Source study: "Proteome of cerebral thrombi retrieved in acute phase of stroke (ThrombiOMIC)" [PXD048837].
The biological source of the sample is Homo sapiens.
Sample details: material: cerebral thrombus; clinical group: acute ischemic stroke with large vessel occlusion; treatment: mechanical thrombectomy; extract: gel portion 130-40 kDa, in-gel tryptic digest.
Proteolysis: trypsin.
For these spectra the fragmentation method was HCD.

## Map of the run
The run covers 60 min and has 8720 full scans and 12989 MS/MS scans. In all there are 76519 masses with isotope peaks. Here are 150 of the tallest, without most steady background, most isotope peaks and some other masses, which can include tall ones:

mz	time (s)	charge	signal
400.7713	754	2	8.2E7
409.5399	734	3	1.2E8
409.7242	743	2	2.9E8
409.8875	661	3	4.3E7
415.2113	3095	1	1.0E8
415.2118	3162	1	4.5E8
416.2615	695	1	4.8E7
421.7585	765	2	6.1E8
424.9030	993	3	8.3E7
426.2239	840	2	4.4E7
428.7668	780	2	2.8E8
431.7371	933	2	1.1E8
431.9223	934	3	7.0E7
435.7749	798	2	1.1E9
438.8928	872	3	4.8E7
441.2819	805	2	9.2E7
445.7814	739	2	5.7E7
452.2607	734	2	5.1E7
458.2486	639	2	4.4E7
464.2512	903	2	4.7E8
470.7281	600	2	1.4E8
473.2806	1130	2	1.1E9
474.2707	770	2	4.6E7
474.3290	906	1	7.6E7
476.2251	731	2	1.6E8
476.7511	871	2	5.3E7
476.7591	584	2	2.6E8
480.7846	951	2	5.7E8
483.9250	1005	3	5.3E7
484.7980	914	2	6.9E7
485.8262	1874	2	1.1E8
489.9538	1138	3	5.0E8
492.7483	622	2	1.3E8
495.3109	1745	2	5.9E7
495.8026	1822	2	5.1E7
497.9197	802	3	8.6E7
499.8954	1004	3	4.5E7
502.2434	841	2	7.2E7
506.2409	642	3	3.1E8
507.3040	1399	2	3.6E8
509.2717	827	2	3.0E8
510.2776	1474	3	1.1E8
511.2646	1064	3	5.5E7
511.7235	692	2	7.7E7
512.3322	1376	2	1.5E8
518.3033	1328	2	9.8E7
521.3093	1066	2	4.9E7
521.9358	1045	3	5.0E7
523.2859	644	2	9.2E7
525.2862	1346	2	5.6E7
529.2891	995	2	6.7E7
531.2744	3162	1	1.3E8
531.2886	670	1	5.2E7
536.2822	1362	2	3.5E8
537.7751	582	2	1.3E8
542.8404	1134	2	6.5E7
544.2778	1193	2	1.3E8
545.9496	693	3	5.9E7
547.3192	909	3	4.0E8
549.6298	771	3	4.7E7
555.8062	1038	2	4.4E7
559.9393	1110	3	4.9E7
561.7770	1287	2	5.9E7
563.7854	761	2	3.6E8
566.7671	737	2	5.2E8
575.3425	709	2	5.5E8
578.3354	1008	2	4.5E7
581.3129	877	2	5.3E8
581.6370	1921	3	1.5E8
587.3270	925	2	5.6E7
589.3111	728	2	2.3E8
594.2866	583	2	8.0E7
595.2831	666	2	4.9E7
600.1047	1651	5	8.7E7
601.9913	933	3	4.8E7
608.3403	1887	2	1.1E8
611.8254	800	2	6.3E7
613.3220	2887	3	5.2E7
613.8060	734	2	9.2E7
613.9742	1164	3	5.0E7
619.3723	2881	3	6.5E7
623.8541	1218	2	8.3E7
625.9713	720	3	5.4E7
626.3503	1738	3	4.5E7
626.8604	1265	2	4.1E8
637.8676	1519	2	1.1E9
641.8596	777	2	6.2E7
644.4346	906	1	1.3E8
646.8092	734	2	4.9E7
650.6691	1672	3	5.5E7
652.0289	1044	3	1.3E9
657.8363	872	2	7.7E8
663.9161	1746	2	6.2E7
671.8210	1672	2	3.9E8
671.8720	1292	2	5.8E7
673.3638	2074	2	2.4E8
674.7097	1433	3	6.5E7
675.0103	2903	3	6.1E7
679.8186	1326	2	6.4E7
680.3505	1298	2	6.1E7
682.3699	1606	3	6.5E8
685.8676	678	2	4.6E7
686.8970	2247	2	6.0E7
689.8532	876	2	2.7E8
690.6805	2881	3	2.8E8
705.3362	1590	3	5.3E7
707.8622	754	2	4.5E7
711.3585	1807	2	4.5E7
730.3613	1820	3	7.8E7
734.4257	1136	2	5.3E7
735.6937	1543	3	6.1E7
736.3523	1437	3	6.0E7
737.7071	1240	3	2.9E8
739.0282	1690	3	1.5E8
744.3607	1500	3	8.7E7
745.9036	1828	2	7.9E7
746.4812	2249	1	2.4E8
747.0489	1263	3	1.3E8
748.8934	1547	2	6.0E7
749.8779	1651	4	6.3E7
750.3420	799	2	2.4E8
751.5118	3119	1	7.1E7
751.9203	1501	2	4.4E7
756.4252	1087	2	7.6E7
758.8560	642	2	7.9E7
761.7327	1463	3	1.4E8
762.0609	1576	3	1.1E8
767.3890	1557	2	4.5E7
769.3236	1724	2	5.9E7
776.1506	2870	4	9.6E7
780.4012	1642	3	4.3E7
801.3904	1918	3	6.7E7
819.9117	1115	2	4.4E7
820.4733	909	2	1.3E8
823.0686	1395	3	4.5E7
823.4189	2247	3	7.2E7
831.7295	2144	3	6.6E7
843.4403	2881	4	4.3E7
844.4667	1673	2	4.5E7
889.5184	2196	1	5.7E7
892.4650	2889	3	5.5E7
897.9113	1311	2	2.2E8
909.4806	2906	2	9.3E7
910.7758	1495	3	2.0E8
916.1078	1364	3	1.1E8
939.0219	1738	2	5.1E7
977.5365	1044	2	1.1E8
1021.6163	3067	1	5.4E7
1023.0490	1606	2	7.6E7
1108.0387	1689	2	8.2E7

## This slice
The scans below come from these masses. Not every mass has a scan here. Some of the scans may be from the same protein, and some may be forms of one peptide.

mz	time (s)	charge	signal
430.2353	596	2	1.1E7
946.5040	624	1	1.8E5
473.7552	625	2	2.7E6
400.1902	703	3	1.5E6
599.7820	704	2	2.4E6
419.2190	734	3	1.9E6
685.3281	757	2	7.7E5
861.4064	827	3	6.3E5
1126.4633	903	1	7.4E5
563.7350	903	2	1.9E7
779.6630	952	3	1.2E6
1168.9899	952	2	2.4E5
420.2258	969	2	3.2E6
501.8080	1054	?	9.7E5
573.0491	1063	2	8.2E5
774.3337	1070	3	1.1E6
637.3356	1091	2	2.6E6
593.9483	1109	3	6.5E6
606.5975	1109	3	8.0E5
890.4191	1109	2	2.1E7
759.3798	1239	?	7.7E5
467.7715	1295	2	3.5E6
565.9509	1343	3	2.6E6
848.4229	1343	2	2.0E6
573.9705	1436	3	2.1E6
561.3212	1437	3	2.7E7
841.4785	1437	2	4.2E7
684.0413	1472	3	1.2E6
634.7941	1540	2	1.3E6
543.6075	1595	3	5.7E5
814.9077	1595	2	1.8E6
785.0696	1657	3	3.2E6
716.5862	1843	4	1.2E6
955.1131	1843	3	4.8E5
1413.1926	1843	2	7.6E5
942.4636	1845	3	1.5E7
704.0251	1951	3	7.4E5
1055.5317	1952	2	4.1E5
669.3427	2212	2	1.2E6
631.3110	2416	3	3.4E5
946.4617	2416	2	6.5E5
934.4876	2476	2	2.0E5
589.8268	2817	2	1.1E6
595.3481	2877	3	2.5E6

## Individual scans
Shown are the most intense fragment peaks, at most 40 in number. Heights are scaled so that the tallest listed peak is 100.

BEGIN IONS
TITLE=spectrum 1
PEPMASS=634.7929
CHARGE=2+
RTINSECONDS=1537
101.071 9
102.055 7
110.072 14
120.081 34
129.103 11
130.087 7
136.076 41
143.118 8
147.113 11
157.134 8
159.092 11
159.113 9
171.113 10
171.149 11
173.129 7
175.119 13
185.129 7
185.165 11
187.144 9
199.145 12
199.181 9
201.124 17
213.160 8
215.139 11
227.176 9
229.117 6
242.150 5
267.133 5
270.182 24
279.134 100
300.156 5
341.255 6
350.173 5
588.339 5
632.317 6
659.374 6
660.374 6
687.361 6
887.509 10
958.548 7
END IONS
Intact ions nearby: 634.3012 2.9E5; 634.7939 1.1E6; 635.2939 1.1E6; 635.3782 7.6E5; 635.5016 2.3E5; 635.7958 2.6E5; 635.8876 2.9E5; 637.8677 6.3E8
Proposed sequence: DGYNDIAVAAPY
Match probability: 40%
Ion assignments:
m/z 136.076: imm(Y)
m/z 242.150: internal-AVA
m/z 279.134: y2
m/z 300.156: internal-DIA
m/z 350.173: y3

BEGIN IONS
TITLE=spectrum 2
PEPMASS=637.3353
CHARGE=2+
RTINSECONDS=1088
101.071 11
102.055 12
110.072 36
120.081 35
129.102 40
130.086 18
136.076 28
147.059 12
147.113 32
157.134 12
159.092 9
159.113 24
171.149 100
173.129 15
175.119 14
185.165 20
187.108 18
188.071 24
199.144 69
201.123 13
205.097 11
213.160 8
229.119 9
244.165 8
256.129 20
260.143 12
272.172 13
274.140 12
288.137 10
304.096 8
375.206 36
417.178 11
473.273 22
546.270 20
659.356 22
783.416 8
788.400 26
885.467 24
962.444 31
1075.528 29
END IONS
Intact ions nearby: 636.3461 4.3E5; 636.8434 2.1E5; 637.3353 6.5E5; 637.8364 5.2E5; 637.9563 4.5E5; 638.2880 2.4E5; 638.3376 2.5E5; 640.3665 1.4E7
Proposed sequence: VVLC[+71.0371]ELGNPMK
Match probability: 99%
Ion assignments:
m/z 102.055: imm(E)
m/z 129.102: y1-H2O
m/z 130.086: y1-NH3
m/z 147.113: y1
m/z 171.149: a2
m/z 185.165: internal-VL-CO
m/z 199.144: b2
m/z 213.160: internal-VL
m/z 260.143: y2-H2O
m/z 288.137: internal-LC[+71.0371]
m/z 304.096: internal-C[+71.0371]E
m/z 375.206: y3
m/z 417.178: internal-LC[+71.0371]E
m/z 546.270: y5
m/z 659.356: y6
m/z 788.400: y7
m/z 962.444: y8
m/z 1075.528: y9

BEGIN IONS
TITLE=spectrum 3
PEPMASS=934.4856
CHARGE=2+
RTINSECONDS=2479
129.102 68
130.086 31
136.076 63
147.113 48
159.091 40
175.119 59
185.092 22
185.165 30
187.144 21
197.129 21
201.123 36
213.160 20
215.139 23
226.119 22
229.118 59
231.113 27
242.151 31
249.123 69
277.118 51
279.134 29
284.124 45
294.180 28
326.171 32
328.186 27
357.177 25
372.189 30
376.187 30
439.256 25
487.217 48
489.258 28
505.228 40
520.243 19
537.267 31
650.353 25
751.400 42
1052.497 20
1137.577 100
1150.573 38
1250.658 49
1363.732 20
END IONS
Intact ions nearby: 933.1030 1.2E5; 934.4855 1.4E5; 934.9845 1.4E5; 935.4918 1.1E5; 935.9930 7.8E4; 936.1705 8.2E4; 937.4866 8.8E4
Proposed sequence: EFLDLLGDTITLQDFK
Match probability: 99%
Ion assignments:
m/z 129.102: y1-H2O
m/z 130.086: y1-NH3
m/z 147.113: y1
m/z 187.144: internal-TI-CO
m/z 197.129: internal-TI-H2O
m/z 201.123: internal-LD-CO
m/z 215.139: internal-TI
m/z 229.118: internal-LD
m/z 242.151: internal-LQ
m/z 249.123: a2
m/z 277.118: b2
m/z 294.180: y2
m/z 357.177: internal-LQD
m/z 372.189: b3-H2O
m/z 376.187: internal-FLD
m/z 487.217: b4-H2O
m/z 505.228: b4
m/z 520.243: y4-NH3
m/z 537.267: y4
m/z 650.353: y5
m/z 751.400: y6
m/z 1137.577: y10
m/z 1250.658: y11
m/z 1363.732: y12

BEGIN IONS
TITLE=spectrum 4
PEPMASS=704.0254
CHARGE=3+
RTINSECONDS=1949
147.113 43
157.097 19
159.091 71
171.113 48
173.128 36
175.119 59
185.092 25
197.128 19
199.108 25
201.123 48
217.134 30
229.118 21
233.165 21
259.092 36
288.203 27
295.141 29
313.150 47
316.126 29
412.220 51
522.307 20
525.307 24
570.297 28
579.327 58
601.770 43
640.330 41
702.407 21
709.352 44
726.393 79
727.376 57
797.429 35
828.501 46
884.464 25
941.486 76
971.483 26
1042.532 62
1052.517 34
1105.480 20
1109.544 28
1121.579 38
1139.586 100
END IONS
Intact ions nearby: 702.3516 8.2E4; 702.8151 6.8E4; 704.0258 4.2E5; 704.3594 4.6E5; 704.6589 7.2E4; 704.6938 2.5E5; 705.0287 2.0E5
Proposed sequence: PSQVLDSPFPTGSAFGFSLR
Match probability: 99%
Ion assignments:
m/z 157.097: a2
m/z 171.113: internal-PT-CO
m/z 173.128: internal-SL-CO
m/z 175.119: y1
m/z 185.092: b2
m/z 199.108: internal-PT
m/z 201.123: internal-SL
m/z 229.118: internal-LD
m/z 288.203: y2
m/z 295.141: b3-H2O
m/z 313.150: b3
m/z 412.220: b4
m/z 522.307: y4
m/z 525.307: b5
m/z 570.297: y11 2+
m/z 579.327: y5
m/z 640.330: b6
m/z 709.352: b7-H2O
m/z 726.393: y6
m/z 797.429: y7
m/z 884.464: y8
m/z 941.486: y9
m/z 971.483: b9
m/z 1042.532: y10
m/z 1121.579: y11-H2O
m/z 1139.586: y11

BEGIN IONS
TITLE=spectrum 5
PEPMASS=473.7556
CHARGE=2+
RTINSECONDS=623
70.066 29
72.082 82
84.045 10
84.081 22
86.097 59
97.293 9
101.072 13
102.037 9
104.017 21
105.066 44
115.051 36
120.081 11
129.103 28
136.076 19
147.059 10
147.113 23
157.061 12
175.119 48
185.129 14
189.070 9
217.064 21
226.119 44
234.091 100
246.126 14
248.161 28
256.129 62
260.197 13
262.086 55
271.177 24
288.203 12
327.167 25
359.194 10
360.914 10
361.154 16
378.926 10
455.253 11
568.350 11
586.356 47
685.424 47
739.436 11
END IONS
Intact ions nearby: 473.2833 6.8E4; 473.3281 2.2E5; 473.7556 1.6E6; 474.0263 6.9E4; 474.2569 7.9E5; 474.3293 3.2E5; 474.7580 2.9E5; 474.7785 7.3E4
Proposed sequence: SC[+71.0371]VLPQTK
Match probability: 98%
Ion assignments:
m/z 70.066: imm(P)
m/z 72.082: imm(V)
m/z 84.045: imm(Q-NH3)
m/z 84.081: imm(K-NH3)
m/z 86.097: imm(L/I)
m/z 101.072: imm(Q)
m/z 129.103: y1-H2O
m/z 147.113: y1
m/z 226.119: internal-PQ
m/z 234.091: a2
m/z 248.161: y2
m/z 262.086: b2
m/z 327.167: internal-PQT
m/z 359.194: y3-NH3
m/z 361.154: b3
m/z 568.350: y5-H2O
m/z 586.356: y5
m/z 685.424: y6

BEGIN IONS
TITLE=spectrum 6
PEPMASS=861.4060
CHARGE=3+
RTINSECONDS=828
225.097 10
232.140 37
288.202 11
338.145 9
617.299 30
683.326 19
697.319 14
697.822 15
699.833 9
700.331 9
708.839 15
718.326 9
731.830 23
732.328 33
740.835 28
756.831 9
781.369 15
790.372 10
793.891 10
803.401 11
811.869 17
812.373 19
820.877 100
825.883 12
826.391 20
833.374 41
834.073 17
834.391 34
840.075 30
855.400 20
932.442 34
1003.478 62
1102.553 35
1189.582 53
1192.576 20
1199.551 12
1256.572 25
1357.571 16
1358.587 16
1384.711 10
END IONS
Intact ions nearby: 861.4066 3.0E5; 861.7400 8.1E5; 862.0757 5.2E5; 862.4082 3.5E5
Proposed sequence: LRGEQM[+15.9949]ASYFGHSVAVTDVNGDGR
Match probability: 90%
Ion assignments:
m/z 225.097: internal-HS
m/z 232.140: y2
m/z 617.299: y6
m/z 683.326: y14-H2O 2+
m/z 697.319: b12 2+
m/z 697.822: b12 2+ 13C
m/z 731.830: b13-H2O 2+
m/z 732.328: y7
m/z 740.835: b13 2+
m/z 781.369: b14-H2O 2+
m/z 790.372: b14 2+
m/z 825.883: b15 2+
m/z 826.391: b15 2+ 13C
m/z 833.374: y8
m/z 840.075: precursor-CH4SO 3+
m/z 855.400: precursor-H2O 3+
m/z 932.442: y9
m/z 1003.478: y10
m/z 1102.553: y11
m/z 1189.582: y12
m/z 1192.576: b11-CH4SO
m/z 1199.551: b10
m/z 1256.572: b11

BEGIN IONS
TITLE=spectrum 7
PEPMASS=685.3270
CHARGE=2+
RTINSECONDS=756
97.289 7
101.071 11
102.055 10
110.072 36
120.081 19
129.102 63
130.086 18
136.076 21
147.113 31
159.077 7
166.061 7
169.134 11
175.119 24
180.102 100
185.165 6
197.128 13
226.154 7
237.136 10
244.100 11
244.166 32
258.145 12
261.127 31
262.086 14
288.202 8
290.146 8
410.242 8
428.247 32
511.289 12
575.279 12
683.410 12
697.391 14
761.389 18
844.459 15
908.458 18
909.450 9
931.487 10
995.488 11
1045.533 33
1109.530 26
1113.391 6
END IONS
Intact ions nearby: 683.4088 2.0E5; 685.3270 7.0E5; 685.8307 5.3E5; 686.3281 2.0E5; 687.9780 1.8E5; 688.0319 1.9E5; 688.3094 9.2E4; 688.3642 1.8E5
Proposed sequence: IM[+15.9949]NSFSVM[+15.9949]PSPK
Match probability: 99%
Ion assignments:
m/z 120.081: imm(F)
m/z 129.102: y1-H2O
m/z 130.086: y1-NH3
m/z 147.113: y1
m/z 197.128: b2-CH4SO
m/z 226.154: y2-H2O
m/z 244.166: y2
m/z 261.127: b2
m/z 410.242: y4-H2O
m/z 428.247: y4
m/z 511.289: y5-CH4SO
m/z 575.279: y5
m/z 697.391: y7-CH4SO
m/z 761.389: y7
m/z 844.459: y8-CH4SO
m/z 908.458: y8
m/z 931.487: y9-CH4SO
m/z 995.488: y9
m/z 1045.533: y10-CH4SO
m/z 1109.530: y10

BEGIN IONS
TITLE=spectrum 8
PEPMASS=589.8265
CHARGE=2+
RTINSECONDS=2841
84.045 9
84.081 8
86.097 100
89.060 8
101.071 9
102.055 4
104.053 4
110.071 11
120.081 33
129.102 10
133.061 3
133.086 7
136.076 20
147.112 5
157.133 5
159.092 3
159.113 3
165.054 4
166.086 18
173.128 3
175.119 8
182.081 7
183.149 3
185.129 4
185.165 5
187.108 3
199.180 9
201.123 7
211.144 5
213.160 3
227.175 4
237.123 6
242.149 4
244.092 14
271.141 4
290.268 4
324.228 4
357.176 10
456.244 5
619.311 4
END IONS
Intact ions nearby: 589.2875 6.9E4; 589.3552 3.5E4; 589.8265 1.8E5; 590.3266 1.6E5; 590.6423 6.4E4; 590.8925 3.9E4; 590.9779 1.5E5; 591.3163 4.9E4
Proposed sequence: DQLVYPLLAF
Match probability: 99%
Ion assignments:
m/z 84.045: imm(Q-NH3)
m/z 86.097: imm(L/I)
m/z 101.071: imm(Q)
m/z 120.081: imm(F)
m/z 136.076: imm(Y)
m/z 157.133: internal-LA-CO
m/z 166.086: y1
m/z 183.149: internal-PL-CO
m/z 185.129: internal-LA
m/z 185.165: internal-LV-CO
m/z 199.180: internal-LL-CO
m/z 211.144: internal-PL
m/z 213.160: internal-LV
m/z 227.175: internal-LL
m/z 237.123: y2
m/z 242.149: internal-QL
m/z 244.092: b2
m/z 324.228: internal-PLL
m/z 357.176: b3
m/z 456.244: b4
m/z 619.311: b5

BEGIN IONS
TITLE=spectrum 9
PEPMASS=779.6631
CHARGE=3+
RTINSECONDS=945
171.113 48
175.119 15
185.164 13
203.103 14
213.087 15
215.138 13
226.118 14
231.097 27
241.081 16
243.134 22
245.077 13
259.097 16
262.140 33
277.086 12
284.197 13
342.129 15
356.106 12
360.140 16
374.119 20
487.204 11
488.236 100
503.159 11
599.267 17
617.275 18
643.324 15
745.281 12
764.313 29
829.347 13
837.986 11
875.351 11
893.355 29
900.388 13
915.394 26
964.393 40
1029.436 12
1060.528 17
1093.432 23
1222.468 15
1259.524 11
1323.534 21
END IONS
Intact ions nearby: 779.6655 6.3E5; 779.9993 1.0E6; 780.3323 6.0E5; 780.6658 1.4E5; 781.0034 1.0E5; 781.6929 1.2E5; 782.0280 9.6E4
Proposed sequence: AVLEEDEEVTEEAEM[+15.9949]EPEDK
Match probability: 99%
Ion assignments:
m/z 171.113: b2
m/z 203.103: internal-TE-CO
m/z 213.087: internal-TE-H2O
m/z 215.138: internal-LE-CO
m/z 231.097: internal-TE
m/z 243.134: internal-LE
m/z 245.077: internal-ED
m/z 262.140: y2
m/z 277.086: internal-EM[+15.9949]
m/z 284.197: b3
m/z 342.129: internal-PED
m/z 356.106: internal-EED-H2O
m/z 360.140: internal-TEE
m/z 374.119: internal-EED
m/z 487.204: internal-LEED
m/z 488.236: y4
m/z 503.159: internal-EEDE
m/z 599.267: y5-H2O
m/z 617.275: y5
m/z 764.313: y6
m/z 875.351: y7-H2O
m/z 893.355: y7
m/z 900.388: y8-CH4SO
m/z 915.394: b8
m/z 964.393: y8
m/z 1029.436: y9-CH4SO
m/z 1093.432: y9
m/z 1222.468: y10
m/z 1259.524: y11-CH4SO
m/z 1323.534: y11

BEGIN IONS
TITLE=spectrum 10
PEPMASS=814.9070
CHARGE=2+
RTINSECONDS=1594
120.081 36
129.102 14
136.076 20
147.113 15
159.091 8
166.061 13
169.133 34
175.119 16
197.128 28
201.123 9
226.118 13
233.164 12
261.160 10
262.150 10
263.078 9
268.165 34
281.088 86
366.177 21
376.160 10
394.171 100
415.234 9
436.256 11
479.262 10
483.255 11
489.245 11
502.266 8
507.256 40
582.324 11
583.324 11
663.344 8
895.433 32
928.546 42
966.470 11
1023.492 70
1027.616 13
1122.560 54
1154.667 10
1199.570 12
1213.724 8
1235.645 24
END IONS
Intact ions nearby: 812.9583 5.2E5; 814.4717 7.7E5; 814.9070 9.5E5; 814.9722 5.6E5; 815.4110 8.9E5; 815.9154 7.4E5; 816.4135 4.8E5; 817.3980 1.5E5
Proposed sequence: [+27.9949]-HDLLVGAPLYMESR
Match probability: 85%
Ion assignments:
m/z 136.076: imm(Y)
m/z 166.061: b1
m/z 175.119: y1
m/z 226.118: internal-GAP
m/z 262.150: y2
m/z 263.078: b2-H2O
m/z 281.088: b2
m/z 366.177: a3
m/z 376.160: b3-H2O
m/z 394.171: b3
m/z 479.262: a4
m/z 489.245: b4-H2O
m/z 507.256: b4
m/z 663.344: b6
m/z 895.433: y7
m/z 966.470: y8
m/z 1023.492: y9
m/z 1122.560: y10
m/z 1235.645: y11

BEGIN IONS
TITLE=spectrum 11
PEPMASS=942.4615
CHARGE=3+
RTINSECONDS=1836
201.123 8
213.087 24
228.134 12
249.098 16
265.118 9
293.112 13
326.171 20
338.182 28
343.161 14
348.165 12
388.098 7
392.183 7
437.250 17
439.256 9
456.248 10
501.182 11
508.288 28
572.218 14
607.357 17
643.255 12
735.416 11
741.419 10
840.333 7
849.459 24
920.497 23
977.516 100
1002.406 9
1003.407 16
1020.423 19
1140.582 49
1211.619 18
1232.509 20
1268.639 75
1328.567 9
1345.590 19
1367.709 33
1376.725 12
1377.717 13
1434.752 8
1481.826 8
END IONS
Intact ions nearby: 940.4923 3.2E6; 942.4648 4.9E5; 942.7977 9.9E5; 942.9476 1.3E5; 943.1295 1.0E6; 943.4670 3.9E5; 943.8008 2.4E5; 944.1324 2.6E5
Proposed sequence: GAVDIDDNGYPDLIVGAYGANQVAVYR
Match probability: 99%
Ion assignments:
m/z 213.087: internal-PD
m/z 228.134: b3
m/z 326.171: internal-PDL
m/z 338.182: y2
m/z 343.161: b4
m/z 437.250: y3
m/z 439.256: internal-PDLI
m/z 456.248: b5
m/z 508.288: y4
m/z 607.357: y5
m/z 735.416: y6
m/z 840.333: b9-NH3
m/z 849.459: y7
m/z 920.497: y8
m/z 977.516: y9
m/z 1003.407: b10-NH3
m/z 1020.423: b10
m/z 1140.582: y10
m/z 1211.619: y11
m/z 1232.509: b12
m/z 1268.639: y12
m/z 1328.567: b13-NH3
m/z 1345.590: b13
m/z 1367.709: y13

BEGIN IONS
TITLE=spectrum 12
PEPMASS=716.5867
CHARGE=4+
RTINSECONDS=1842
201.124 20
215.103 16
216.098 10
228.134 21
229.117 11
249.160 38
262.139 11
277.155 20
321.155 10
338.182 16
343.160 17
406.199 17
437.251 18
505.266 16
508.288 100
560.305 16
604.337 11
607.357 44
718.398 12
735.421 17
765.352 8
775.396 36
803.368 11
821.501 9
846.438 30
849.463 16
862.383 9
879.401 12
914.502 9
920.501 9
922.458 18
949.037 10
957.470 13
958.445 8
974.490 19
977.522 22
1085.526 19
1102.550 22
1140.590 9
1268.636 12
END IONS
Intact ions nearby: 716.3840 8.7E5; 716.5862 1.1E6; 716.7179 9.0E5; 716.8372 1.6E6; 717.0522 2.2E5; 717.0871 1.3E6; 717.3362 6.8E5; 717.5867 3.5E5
Relative to scan 11, the neutral mass is about 37.96 Da heavier. The peaks in common include scan 11's y4, y5, y6, y7, y8, y9, y10 and y12.
Proposed sequence: GAVDIDDNGYPDLIVGAYGANQVAVYR plus a calcium ion in place of two protons (+37.947 Da), site not determined
Match probability: 90%
Ion assignments:
m/z 201.124: internal-DI-CO
m/z 215.103: internal-VD
m/z 228.134: b3
m/z 229.117: internal-DI
m/z 321.155: y2-NH3
m/z 338.182: y2
m/z 343.160: b4
m/z 437.251: y3
m/z 508.288: y4
m/z 607.357: y5
m/z 718.398: y6-NH3
m/z 735.421: y6
m/z 849.463: y7
m/z 920.501: y8
m/z 922.458: y17 2+
m/z 977.522: y9
m/z 1140.590: y10
m/z 1268.636: y12

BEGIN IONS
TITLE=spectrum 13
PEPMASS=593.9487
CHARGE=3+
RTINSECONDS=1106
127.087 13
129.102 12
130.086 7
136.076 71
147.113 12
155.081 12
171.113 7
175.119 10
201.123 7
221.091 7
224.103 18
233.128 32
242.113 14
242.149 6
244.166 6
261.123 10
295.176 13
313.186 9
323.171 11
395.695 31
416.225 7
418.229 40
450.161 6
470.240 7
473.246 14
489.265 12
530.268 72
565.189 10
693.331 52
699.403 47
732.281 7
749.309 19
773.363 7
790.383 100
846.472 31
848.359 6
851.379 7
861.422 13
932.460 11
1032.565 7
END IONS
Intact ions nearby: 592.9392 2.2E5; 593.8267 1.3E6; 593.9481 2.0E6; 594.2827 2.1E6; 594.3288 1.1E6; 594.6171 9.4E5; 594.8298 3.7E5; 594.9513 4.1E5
Proposed sequence: DGYNDIAVAAPYGGPSGR
Match probability: 99%
Ion assignments:
m/z 136.076: imm(Y)
m/z 171.113: internal-AV
m/z 175.119: y1
m/z 221.091: internal-GY
m/z 233.128: internal-PY-CO
m/z 242.149: internal-AVA
m/z 261.123: internal-PY
m/z 313.186: internal-AVAA
m/z 395.695: y8 2+
m/z 416.225: y4
m/z 450.161: b4
m/z 473.246: y5
m/z 530.268: y6
m/z 565.189: b5
m/z 693.331: y7
m/z 732.281: b7-NH3
m/z 749.309: b7
m/z 773.363: y8-NH3
m/z 790.383: y8
m/z 861.422: y9
m/z 932.460: y10
Likely interfering peptide: GPSVFPLAPSSK, charge 2, m/z 593.83; its peaks: y1 147.113, b2 155.081, b3 242.113, y4 418.229, y5 489.265, y7 699.403, y8 846.472, y10 1032.565

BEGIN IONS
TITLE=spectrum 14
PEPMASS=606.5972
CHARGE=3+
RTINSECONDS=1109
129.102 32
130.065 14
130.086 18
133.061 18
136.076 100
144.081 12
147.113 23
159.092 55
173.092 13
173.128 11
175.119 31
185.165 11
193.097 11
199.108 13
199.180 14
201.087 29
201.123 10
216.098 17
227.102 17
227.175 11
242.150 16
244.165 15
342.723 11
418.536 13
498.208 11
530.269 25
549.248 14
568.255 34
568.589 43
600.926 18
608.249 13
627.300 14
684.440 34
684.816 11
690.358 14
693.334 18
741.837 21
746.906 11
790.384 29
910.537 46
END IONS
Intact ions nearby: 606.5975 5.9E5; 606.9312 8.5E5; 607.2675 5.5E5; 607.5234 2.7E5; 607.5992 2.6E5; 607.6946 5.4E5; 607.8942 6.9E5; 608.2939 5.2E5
Proposed sequence: DGYNDIAVAAPYGGPSGR and a calcium ion in place of two protons (+37.947 Da), position not fixed by the fragments
Match probability: 40%
Ion assignments:
m/z 136.076: imm(Y)
m/z 175.119: y1
m/z 242.150: internal-AVA
m/z 530.269: y6
m/z 549.248: y16 3+
m/z 568.255: y17 3+
m/z 568.589: y17 3+ 13C
m/z 600.926: precursor-NH3 3+
m/z 684.816: y14 2+
m/z 693.334: y7
m/z 741.837: y15 2+
m/z 790.384: y8

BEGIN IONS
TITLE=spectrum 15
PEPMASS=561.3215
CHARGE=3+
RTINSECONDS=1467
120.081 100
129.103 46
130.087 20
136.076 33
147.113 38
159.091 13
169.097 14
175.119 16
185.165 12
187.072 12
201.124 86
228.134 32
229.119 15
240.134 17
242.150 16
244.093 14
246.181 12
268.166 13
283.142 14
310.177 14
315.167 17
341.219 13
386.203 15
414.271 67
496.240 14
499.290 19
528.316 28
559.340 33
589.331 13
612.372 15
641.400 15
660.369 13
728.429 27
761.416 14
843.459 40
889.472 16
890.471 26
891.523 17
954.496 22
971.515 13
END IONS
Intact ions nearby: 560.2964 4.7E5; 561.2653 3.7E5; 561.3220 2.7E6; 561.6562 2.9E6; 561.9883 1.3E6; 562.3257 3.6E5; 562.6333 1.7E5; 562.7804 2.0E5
Proposed sequence: ASVQLLVQDSLNPAVK
Match probability: 99%
Ion assignments:
m/z 129.103: y1-H2O
m/z 130.087: y1-NH3
m/z 147.113: y1
m/z 240.134: b3-H2O
m/z 246.181: y2
m/z 268.166: internal-PAV
m/z 283.142: internal-NPA
m/z 315.167: internal-SVQ
m/z 341.219: internal-VQL
m/z 386.203: b4
m/z 414.271: y4
m/z 499.290: b5
m/z 528.316: y5
m/z 612.372: b6
m/z 641.400: y6
m/z 728.429: y7
m/z 843.459: y8
m/z 954.496: y9-NH3
m/z 971.515: y9

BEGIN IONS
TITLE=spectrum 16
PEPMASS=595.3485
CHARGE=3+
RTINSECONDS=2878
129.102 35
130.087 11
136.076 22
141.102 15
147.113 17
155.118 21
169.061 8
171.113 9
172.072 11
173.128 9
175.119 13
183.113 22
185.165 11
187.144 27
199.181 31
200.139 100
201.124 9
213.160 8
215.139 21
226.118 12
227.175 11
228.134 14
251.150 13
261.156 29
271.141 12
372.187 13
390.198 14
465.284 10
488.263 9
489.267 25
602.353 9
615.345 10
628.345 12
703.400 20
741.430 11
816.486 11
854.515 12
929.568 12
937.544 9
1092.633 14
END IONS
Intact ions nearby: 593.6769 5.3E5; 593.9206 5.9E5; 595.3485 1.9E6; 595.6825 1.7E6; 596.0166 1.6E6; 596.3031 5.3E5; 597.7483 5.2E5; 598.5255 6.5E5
Proposed sequence: NITLLHYLITIVENK
Match probability: 99%
Ion assignments:
m/z 129.102: y1-H2O
m/z 130.087: y1-NH3
m/z 136.076: imm(Y)
m/z 147.113: y1
m/z 185.165: internal-IV-CO
m/z 187.144: internal-IT-CO
m/z 199.181: internal-LL-CO
m/z 200.139: a2
m/z 213.160: internal-IV
m/z 215.139: internal-IT
m/z 227.175: internal-LL
m/z 228.134: b2
m/z 251.150: internal-LH
m/z 261.156: y2
m/z 372.187: y3-H2O
m/z 390.198: y3
m/z 465.284: y8 2+
m/z 489.267: y4
m/z 602.353: y5
m/z 615.345: y10 2+
m/z 703.400: y6
m/z 816.486: y7
m/z 929.568: y8
m/z 1092.633: y9

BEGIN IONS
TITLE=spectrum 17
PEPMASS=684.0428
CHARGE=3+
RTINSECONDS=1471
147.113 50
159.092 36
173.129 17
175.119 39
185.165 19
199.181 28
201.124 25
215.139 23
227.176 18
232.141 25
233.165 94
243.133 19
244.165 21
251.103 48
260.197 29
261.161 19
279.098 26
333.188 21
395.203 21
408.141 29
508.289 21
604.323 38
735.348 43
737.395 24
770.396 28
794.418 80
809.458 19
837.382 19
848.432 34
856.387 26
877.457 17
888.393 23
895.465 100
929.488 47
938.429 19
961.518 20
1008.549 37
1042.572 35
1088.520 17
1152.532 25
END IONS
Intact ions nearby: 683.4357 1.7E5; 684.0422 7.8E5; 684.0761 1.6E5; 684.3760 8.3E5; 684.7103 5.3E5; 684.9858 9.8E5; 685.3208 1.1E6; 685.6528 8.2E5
Proposed sequence: GPHALGAPS[+27.9949]LLLTGTQLYGR
Match probability: 75%
Ion assignments:
m/z 175.119: y1
m/z 232.141: y2
m/z 395.203: y3
m/z 508.289: y4
m/z 604.323: b7
m/z 737.395: y6
m/z 794.418: y7
m/z 877.457: y8-H2O
m/z 895.465: y8
m/z 929.488: b10
m/z 1008.549: y9
m/z 1042.572: b11

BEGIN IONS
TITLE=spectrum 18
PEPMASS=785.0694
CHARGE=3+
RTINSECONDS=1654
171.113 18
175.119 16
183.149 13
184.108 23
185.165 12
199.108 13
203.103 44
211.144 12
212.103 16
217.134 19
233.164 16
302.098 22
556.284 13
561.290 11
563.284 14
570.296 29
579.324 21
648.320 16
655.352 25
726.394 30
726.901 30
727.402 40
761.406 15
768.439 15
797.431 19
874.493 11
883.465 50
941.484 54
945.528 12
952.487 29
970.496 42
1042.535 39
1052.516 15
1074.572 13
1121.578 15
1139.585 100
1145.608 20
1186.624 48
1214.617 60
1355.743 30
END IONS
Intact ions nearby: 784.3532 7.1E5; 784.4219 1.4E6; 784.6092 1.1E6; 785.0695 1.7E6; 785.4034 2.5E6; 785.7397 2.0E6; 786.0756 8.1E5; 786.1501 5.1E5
Compared with scan 4, this peptide measures about 243.13 Da heavier. Recurring here: scan 4's y1, y5, y6, y7, y9, y10, y11 and y11 2+. Shifted by that mass: that scan's b3 to 556.284 (b5 here), b4 to 655.352 (b6 here), b5 to 768.439 (b7 here), b6 to 883.465 (b8 here), b9 to 1214.617 (b11 here).
Proposed sequence: SRPSQVLDSPFPTGSAFGFSLR
Match probability: 99%
Ion assignments:
m/z 171.113: internal-PT-CO
m/z 175.119: y1
m/z 199.108: internal-PT
m/z 556.284: b5
m/z 561.290: y11-H2O 2+
m/z 570.296: y11 2+
m/z 579.324: y5
m/z 655.352: b6
m/z 726.394: y6
m/z 768.439: b7
m/z 797.431: y7
m/z 883.465: b8
m/z 941.484: y9
m/z 952.487: b9-H2O
m/z 970.496: b9
m/z 1042.535: y10
m/z 1121.578: y11-H2O
m/z 1139.585: y11
m/z 1186.624: a11
m/z 1214.617: b11

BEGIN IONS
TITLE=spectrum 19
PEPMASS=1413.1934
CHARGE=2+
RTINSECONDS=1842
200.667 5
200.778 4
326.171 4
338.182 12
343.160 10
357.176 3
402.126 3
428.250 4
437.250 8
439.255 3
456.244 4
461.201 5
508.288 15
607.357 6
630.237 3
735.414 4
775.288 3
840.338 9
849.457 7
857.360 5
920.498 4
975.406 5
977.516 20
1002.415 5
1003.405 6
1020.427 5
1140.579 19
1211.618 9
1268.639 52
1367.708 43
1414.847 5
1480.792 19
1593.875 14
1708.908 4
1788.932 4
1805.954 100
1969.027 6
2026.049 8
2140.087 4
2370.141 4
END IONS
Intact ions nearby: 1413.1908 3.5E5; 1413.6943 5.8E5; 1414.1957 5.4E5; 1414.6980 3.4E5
The same neutral mass as scan 11, in a different charge state and at about the same time. Shared peaks include scan 11's y6, y7, y8, y9, y10, y11, y12 and y13.
Proposed sequence: GAVDIDDNGYPDLIVGAYGANQVAVYR
Match probability: 99%
Ion assignments:
m/z 326.171: internal-PDL
m/z 338.182: y2
m/z 343.160: b4
m/z 402.126: internal-DDNG
m/z 428.250: a5
m/z 437.250: y3
m/z 439.255: internal-PDLI
m/z 456.244: b5
m/z 508.288: y4
m/z 607.357: y5
m/z 735.414: y6
m/z 840.338: b9-NH3
m/z 849.457: y7
m/z 857.360: b9
m/z 920.498: y8
m/z 977.516: y9
m/z 1002.415: b10-H2O
m/z 1003.405: b10-NH3
m/z 1020.427: b10
m/z 1140.579: y10
m/z 1211.618: y11
m/z 1268.639: y12
m/z 1367.708: y13
m/z 1480.792: y14
m/z 1593.875: y15
m/z 1708.908: y16
m/z 1788.932: y17-NH3
m/z 1805.954: y17
m/z 1969.027: y18
m/z 2026.049: y19
m/z 2140.087: y20
m/z 2370.141: y22

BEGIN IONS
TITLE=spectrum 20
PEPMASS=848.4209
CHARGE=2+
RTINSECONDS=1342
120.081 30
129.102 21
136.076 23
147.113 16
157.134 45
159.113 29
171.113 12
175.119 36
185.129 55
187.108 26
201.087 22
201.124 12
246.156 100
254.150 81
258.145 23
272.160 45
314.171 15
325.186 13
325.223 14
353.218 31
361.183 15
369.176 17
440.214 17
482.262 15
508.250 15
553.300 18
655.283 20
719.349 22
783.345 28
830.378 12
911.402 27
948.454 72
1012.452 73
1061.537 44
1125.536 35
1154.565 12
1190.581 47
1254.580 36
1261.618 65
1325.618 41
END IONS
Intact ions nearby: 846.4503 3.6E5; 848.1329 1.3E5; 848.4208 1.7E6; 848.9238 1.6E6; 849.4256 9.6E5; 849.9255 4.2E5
Proposed sequence: ALSVAELTQQM[+15.9949]FDAR
Match probability: 99%
Ion assignments:
m/z 120.081: imm(F)
m/z 157.134: a2
m/z 159.113: internal-SV-CO
m/z 171.113: internal-VA
m/z 175.119: y1
m/z 185.129: b2
m/z 187.108: internal-SV
m/z 201.087: internal-AE
m/z 201.124: internal-LS
m/z 246.156: y2
m/z 254.150: b3-H2O
m/z 258.145: internal-SVA
m/z 272.160: b3
m/z 314.171: internal-AEL
m/z 353.218: b4-H2O
m/z 361.183: y3
m/z 508.250: y4
m/z 553.300: b6-H2O
m/z 655.283: y5
m/z 719.349: y6-CH4SO
m/z 783.345: y6
m/z 911.402: y7
m/z 948.454: y8-CH4SO
m/z 1012.452: y8
m/z 1061.537: y9-CH4SO
m/z 1125.536: y9
m/z 1190.581: y10-CH4SO
m/z 1254.580: y10
m/z 1261.618: y11-CH4SO
m/z 1325.618: y11

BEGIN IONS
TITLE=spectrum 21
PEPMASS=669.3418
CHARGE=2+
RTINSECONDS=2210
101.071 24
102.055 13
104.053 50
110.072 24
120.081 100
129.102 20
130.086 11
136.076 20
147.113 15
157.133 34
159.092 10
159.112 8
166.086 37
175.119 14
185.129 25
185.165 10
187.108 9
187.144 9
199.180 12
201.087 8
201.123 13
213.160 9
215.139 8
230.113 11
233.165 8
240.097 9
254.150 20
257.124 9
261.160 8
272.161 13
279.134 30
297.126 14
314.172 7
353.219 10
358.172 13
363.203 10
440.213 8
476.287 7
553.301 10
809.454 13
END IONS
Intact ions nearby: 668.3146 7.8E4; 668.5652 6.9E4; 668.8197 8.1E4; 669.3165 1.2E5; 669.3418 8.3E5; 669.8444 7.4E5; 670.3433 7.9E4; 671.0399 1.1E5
Compared with scan 20, the neutral mass is about 358.16 Da lighter. Shared peaks include that scan's b2 and b3. Shifted by that mass: that scan's y5 to 297.126 (y2 here).
Proposed sequence: ALSVAELTQQMF
Match probability: 65%
Ion assignments:
m/z 101.071: imm(Q)
m/z 102.055: imm(E)
m/z 104.053: imm(M)
m/z 120.081: imm(F)
m/z 157.133: a2
m/z 159.112: internal-SV-CO
m/z 166.086: y1
m/z 185.129: b2
m/z 187.108: internal-SV
m/z 187.144: internal-LT-CO
m/z 201.087: internal-AE
m/z 201.123: internal-LS
m/z 215.139: internal-LT
m/z 230.113: internal-TQ
m/z 254.150: b3-H2O
m/z 257.124: internal-QQ
m/z 272.161: b3
m/z 297.126: y2
m/z 314.172: internal-AEL
m/z 353.219: b4-H2O
m/z 358.172: internal-TQQ
m/z 553.301: b6-H2O

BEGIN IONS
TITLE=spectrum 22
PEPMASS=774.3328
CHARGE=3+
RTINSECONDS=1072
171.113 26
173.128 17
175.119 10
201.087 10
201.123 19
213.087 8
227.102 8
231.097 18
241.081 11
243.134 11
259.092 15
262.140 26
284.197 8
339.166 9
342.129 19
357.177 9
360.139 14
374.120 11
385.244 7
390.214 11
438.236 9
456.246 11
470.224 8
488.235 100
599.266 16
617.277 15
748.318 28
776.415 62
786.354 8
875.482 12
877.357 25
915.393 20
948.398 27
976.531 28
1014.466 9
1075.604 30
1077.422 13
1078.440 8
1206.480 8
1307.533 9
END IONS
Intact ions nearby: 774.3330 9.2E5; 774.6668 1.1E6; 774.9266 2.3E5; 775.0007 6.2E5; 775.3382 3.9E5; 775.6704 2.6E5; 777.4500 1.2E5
Relative to scan 9, this peptide measures about 15.99 Da lighter. The peaks in common include scan 9's b2, b3, b8, y2, y4 and y5. Moved by the same mass: scan 9's y6 to 748.318, y7 to 877.357, y8 to 948.398, y10 to 1206.480, y11 to 1307.533.
Proposed sequence: AVLEEDEEVTEEAEMEPEDK
Match probability: 99%
Ion assignments:
m/z 171.113: b2
m/z 173.128: internal-VT-CO
m/z 201.087: internal-EA
m/z 201.123: internal-VT
m/z 213.087: internal-TE-H2O
m/z 227.102: internal-EP
m/z 231.097: internal-TE
m/z 241.081: internal-EE-H2O
m/z 243.134: internal-LE
m/z 259.092: internal-EE
m/z 262.140: y2
m/z 284.197: b3
m/z 342.129: internal-PED
m/z 360.139: internal-TEE
m/z 374.120: internal-EED
m/z 470.224: y4-H2O
m/z 488.235: y4
m/z 599.266: y5-H2O
m/z 617.277: y5
m/z 748.318: y6
m/z 786.354: b7
m/z 877.357: y7
m/z 915.393: b8
m/z 948.398: y8
m/z 1014.466: b9
m/z 1206.480: y10
m/z 1307.533: y11

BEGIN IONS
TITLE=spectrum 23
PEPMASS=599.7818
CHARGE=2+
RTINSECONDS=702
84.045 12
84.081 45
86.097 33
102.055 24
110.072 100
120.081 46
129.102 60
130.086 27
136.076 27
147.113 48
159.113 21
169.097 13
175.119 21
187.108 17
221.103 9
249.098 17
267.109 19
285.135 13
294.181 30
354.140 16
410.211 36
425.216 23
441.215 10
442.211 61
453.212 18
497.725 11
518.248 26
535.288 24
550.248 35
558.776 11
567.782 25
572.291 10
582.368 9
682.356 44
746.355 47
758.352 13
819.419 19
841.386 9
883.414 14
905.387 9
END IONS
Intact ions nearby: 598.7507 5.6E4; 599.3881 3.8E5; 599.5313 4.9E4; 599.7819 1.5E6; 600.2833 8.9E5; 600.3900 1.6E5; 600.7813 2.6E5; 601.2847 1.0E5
Proposed sequence: VSEHFSAM[+15.9949]FK
Match probability: 99%
Ion assignments:
m/z 84.045: imm(E-H2O)
m/z 84.081: imm(K-NH3)
m/z 102.055: imm(E)
m/z 110.072: imm(H)
m/z 120.081: imm(F)
m/z 129.102: y1-H2O
m/z 130.086: y1-NH3
m/z 147.113: y1
m/z 159.113: a2
m/z 169.097: b2-H2O
m/z 187.108: b2
m/z 249.098: internal-EH-H2O
m/z 267.109: internal-EH
m/z 285.135: internal-HF
m/z 294.181: y2
m/z 354.140: internal-SEH
m/z 410.211: y7-CH4SO 2+
m/z 425.216: a4
m/z 441.215: y3
m/z 442.211: y7 2+
m/z 453.212: b4
m/z 497.725: y8-H2O 2+
m/z 518.248: y9-CH4SO 2+
m/z 535.288: y5-CH4SO
m/z 550.248: y9 2+
m/z 567.782: precursor-CH4SO 2+
m/z 682.356: y6-CH4SO
m/z 746.355: y6
m/z 758.352: b7
m/z 819.419: y7-CH4SO
m/z 841.386: b8-CH4SO
m/z 883.414: y7
m/z 905.387: b8

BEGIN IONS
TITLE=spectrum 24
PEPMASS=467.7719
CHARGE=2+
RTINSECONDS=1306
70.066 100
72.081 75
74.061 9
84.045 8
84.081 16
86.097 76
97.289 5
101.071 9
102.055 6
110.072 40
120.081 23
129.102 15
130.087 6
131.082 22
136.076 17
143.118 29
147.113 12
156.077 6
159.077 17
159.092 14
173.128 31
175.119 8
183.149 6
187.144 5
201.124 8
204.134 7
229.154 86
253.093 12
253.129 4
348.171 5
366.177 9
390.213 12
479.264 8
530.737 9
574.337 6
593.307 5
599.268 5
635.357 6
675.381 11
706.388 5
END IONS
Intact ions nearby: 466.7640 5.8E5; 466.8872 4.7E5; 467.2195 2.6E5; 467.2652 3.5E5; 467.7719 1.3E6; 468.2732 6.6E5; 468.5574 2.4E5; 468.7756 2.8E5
Proposed sequence: HDLLVGAPL
Match probability: 95%
Ion assignments:
m/z 70.066: imm(P)
m/z 72.081: imm(V)
m/z 86.097: imm(L/I)
m/z 110.072: imm(H)
m/z 229.154: y2
m/z 253.093: b2
m/z 366.177: b3
m/z 479.264: b4
m/z 635.357: b6
m/z 706.388: b7

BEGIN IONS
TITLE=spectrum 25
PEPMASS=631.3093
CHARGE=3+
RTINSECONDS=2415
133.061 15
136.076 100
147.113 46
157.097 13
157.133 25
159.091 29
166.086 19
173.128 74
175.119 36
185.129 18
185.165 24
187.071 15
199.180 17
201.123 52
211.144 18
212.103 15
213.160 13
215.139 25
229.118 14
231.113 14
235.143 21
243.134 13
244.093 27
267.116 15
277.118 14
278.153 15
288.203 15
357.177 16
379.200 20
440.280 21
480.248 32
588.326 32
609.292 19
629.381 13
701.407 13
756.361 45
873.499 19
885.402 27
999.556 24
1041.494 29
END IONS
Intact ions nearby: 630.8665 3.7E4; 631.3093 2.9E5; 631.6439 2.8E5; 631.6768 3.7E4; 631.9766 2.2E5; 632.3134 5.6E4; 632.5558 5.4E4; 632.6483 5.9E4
Proposed sequence: SLIDQFFGVEFETTMK
Match probability: 99%
Ion assignments:
m/z 147.113: y1
m/z 173.128: a2
m/z 201.123: b2
m/z 278.153: y2
m/z 357.177: internal-IDQ
m/z 379.200: y3
m/z 480.248: y4
m/z 609.292: y5
m/z 756.361: y6
m/z 885.402: y7
m/z 1041.494: y9

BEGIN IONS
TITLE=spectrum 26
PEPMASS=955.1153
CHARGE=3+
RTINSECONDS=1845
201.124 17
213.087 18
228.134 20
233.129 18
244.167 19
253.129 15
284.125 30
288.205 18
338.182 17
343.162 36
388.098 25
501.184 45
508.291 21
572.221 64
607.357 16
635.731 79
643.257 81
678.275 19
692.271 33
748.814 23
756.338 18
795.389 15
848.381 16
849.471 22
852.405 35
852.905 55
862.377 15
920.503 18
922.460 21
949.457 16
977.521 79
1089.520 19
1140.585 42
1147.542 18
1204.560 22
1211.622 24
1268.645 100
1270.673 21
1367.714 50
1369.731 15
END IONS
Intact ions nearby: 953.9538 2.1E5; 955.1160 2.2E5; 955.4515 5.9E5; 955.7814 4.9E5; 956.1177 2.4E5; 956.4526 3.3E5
Relative to scan 19, the neutral mass is about 37.95 Da heavier. Shared peaks include scan 19's y5, y7, y8, y9, y10, y11, y12 and y13.
Proposed sequence: GAVDIDDNGYPDLIVGAYGANQVAVYR with a potassium ion in place of a proton (+37.956 Da); the site is not settled
Match probability: 90%
Ion assignments:
m/z 228.134: b3
m/z 338.182: y2
m/z 343.162: b4
m/z 508.291: y4
m/z 607.357: y5
m/z 849.471: y7
m/z 920.503: y8
m/z 922.460: y17 2+
m/z 949.457: precursor-NH3 3+
m/z 977.521: y9
m/z 1089.520: y20 2+
m/z 1140.585: y10
m/z 1204.560: y22 2+
m/z 1211.622: y11
m/z 1268.645: y12
m/z 1367.714: y13

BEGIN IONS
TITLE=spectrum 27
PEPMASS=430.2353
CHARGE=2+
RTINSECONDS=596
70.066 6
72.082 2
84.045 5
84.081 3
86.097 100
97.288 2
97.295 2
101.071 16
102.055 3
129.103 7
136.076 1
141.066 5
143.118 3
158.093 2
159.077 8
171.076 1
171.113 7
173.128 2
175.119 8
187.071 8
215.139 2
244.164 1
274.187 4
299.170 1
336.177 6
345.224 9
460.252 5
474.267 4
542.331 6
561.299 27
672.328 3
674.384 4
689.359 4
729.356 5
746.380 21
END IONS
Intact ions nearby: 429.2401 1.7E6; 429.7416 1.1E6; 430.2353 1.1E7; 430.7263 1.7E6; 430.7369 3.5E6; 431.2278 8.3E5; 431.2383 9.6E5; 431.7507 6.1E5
Proposed sequence: LGQSEGLR
Match probability: 99%
Ion assignments:
m/z 84.045: imm(E-H2O)
m/z 86.097: imm(L/I)
m/z 101.071: imm(Q)
m/z 102.055: imm(E)
m/z 143.118: a2
m/z 158.093: y1-NH3
m/z 159.077: internal-EG-CO
m/z 171.113: b2
m/z 175.119: y1
m/z 187.071: internal-EG
m/z 299.170: b3
m/z 336.177: y6-H2O 2+
m/z 345.224: y3
m/z 474.267: y4
m/z 561.299: y5
m/z 672.328: y6-NH3
m/z 689.359: y6
m/z 729.356: y7-NH3
m/z 746.380: y7

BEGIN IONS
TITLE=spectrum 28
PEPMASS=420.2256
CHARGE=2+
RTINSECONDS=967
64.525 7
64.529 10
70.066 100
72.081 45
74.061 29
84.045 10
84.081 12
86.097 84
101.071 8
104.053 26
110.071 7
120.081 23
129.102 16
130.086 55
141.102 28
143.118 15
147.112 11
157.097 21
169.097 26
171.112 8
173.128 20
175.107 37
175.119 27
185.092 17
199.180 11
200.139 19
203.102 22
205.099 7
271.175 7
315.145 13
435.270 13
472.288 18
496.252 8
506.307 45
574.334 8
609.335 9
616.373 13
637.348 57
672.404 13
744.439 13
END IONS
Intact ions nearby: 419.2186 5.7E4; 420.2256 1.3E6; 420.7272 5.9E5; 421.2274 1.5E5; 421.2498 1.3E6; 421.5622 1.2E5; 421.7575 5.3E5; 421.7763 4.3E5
Proposed sequence: TTMAFLR
Match probability: 95%
Ion assignments:
m/z 74.061: a1
m/z 86.097: imm(L/I)
m/z 104.053: imm(M)
m/z 120.081: imm(F)
m/z 175.107: a2
m/z 175.119: y1
m/z 185.092: b2-H2O
m/z 203.102: b2
m/z 271.175: y2-NH3
m/z 435.270: y3
m/z 506.307: y4
m/z 637.348: y5

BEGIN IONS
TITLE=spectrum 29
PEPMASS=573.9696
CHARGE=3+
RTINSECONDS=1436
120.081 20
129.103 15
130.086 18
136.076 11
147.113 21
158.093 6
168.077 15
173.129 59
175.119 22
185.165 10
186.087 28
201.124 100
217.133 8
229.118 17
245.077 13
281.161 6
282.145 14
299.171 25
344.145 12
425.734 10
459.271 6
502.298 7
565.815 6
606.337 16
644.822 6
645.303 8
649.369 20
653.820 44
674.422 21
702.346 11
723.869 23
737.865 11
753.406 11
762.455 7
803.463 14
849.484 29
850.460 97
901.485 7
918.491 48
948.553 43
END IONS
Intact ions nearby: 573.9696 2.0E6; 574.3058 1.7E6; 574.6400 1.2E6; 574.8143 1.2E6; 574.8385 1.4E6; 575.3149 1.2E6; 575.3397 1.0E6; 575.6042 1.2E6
Proposed sequence: ASVQLLVQDSLNPAVK plus a calcium ion in place of two protons (+37.947 Da), site not determined
Match probability: 35%
Ion assignments:
m/z 129.103: y1-H2O
m/z 130.086: y1-NH3
m/z 147.113: y1

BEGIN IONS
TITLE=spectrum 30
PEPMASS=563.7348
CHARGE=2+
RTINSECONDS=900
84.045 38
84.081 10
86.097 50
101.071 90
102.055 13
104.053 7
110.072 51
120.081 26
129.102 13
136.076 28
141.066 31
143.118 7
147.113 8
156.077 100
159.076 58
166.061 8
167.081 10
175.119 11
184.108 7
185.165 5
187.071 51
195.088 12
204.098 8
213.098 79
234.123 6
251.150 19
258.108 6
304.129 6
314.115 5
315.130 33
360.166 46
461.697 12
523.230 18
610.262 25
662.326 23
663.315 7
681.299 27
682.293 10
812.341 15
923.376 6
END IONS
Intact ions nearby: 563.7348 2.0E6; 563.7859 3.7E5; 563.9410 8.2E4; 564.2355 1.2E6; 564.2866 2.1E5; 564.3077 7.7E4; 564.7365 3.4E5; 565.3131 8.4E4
Proposed sequence: GEQMASYFGH
Match probability: 99%
Ion assignments:
m/z 84.045: imm(E-H2O)
m/z 101.071: imm(Q)
m/z 102.055: imm(E)
m/z 104.053: imm(M)
m/z 110.072: imm(H)
m/z 120.081: imm(F)
m/z 136.076: imm(Y)
m/z 156.077: y1
m/z 159.076: a2
m/z 187.071: b2
m/z 195.088: y2-H2O
m/z 213.098: y2
m/z 258.108: internal-EQ
m/z 315.130: b3
m/z 360.166: y3
m/z 461.697: y8-H2O 2+
m/z 523.230: y4
m/z 610.262: y5
m/z 681.299: y6
m/z 812.341: y7
m/z 923.376: y8-NH3

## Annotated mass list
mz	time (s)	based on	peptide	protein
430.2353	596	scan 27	LGQSEGLR	ITGA2B
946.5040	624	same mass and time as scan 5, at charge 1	SC[+71.0371]VLPQTK	ITGA2B
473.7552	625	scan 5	SC[+71.0371]VLPQTK	ITGA2B
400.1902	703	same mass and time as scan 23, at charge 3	VSEHFSAM[+15.9949]FK	TUBB1
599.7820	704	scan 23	VSEHFSAM[+15.9949]FK	TUBB1
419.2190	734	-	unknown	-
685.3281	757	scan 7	IM[+15.9949]NSFSVM[+15.9949]PSPK	TUBB1
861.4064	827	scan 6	LRGEQM[+15.9949]ASYFGHSVAVTDVNGDGR	ITGA2B
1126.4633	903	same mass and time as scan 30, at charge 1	GEQMASYFGH	ITGA2B
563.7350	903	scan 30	GEQMASYFGH	ITGA2B
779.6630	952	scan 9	AVLEEDEEVTEEAEM[+15.9949]EPEDK	TUBB1
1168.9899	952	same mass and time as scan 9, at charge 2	AVLEEDEEVTEEAEM[+15.9949]EPEDK	TUBB1
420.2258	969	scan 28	TTMAFLR	ITGA2B
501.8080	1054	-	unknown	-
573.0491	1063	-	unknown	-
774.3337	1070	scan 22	AVLEEDEEVTEEAEMEPEDK	TUBB1
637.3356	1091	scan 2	VVLC[+71.0371]ELGNPMK	ITGA2B
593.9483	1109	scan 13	DGYNDIAVAAPYGGPSGR	ITGA2B
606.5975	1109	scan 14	DGYNDIAVAAPYGGPSGR with a calcium ion in place of two protons (+37.947 Da); the site is not settled (only a guess)	ITGA2B, if the peptide is right
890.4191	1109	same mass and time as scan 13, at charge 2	DGYNDIAVAAPYGGPSGR	ITGA2B
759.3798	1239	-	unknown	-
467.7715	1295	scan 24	HDLLVGAPL	ITGA2B
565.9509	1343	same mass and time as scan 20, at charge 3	ALSVAELTQQM[+15.9949]FDAR	TUBB1
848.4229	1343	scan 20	ALSVAELTQQM[+15.9949]FDAR	TUBB1
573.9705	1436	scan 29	ASVQLLVQDSLNPAVK, carrying a calcium ion in place of two protons (+37.947 Da) at an undetermined site (only a guess)	ITGA2B, if the peptide is right
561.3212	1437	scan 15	ASVQLLVQDSLNPAVK	ITGA2B
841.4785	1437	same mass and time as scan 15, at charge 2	ASVQLLVQDSLNPAVK	ITGA2B
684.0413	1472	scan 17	GPHALGAPS[+27.9949]LLLTGTQLYGR (uncertain)	ITGA2B, if the peptide is right
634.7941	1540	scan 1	DGYNDIAVAAPY (only a guess)	ITGA2B, if the peptide is right
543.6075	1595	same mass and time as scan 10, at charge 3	[+27.9949]-HDLLVGAPLYMESR	ITGA2B
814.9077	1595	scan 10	[+27.9949]-HDLLVGAPLYMESR	ITGA2B
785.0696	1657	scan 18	SRPSQVLDSPFPTGSAFGFSLR	ITGA2B
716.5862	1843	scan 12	GAVDIDDNGYPDLIVGAYGANQVAVYR, carrying a calcium ion in place of two protons (+37.947 Da) at an undetermined site	ITGA2B
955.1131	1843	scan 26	GAVDIDDNGYPDLIVGAYGANQVAVYR with a potassium ion in place of a proton (+37.956 Da); the site is not settled	ITGA2B
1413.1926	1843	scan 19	GAVDIDDNGYPDLIVGAYGANQVAVYR	ITGA2B
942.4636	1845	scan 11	GAVDIDDNGYPDLIVGAYGANQVAVYR	ITGA2B
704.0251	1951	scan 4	PSQVLDSPFPTGSAFGFSLR	ITGA2B
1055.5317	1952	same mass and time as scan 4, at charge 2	PSQVLDSPFPTGSAFGFSLR	ITGA2B
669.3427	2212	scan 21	ALSVAELTQQMF (uncertain)	TUBB1, if the peptide is right
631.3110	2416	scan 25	SLIDQFFGVEFETTMK	USP14
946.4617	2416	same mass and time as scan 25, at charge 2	SLIDQFFGVEFETTMK	USP14
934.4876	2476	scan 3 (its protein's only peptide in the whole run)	EFLDLLGDTITLQDFK	RAP1GAP2 (rests on one peptide)
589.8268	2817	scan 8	DQLVYPLLAF	FBXO7
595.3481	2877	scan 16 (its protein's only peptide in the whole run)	NITLLHYLITIVENK	DAAM1 (rests on one peptide)

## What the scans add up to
- Scans 2, 4, 5, 6, 10, 11, 12, 13, 15, 18, 19, 24, 26, 27, 28 and 30: 13 peptides of Integrin alpha-IIb (ITGA2B, P08514). These scans cover residues 311-348, 400-417, 424-480, 487-510, 578-584 and 715-725 of its 1039 residues. Scans 1, 14, 17 and 29 may belong here too.
- Scans 7, 9, 20, 22 and 23: 4 peptides of Tubulin beta-1 chain (TUBB1, Q9H4B7). These scans cover residues 163-174, 283-297, 381-390 and 430-449 of its 451 residues. Scan 21 may belong here too.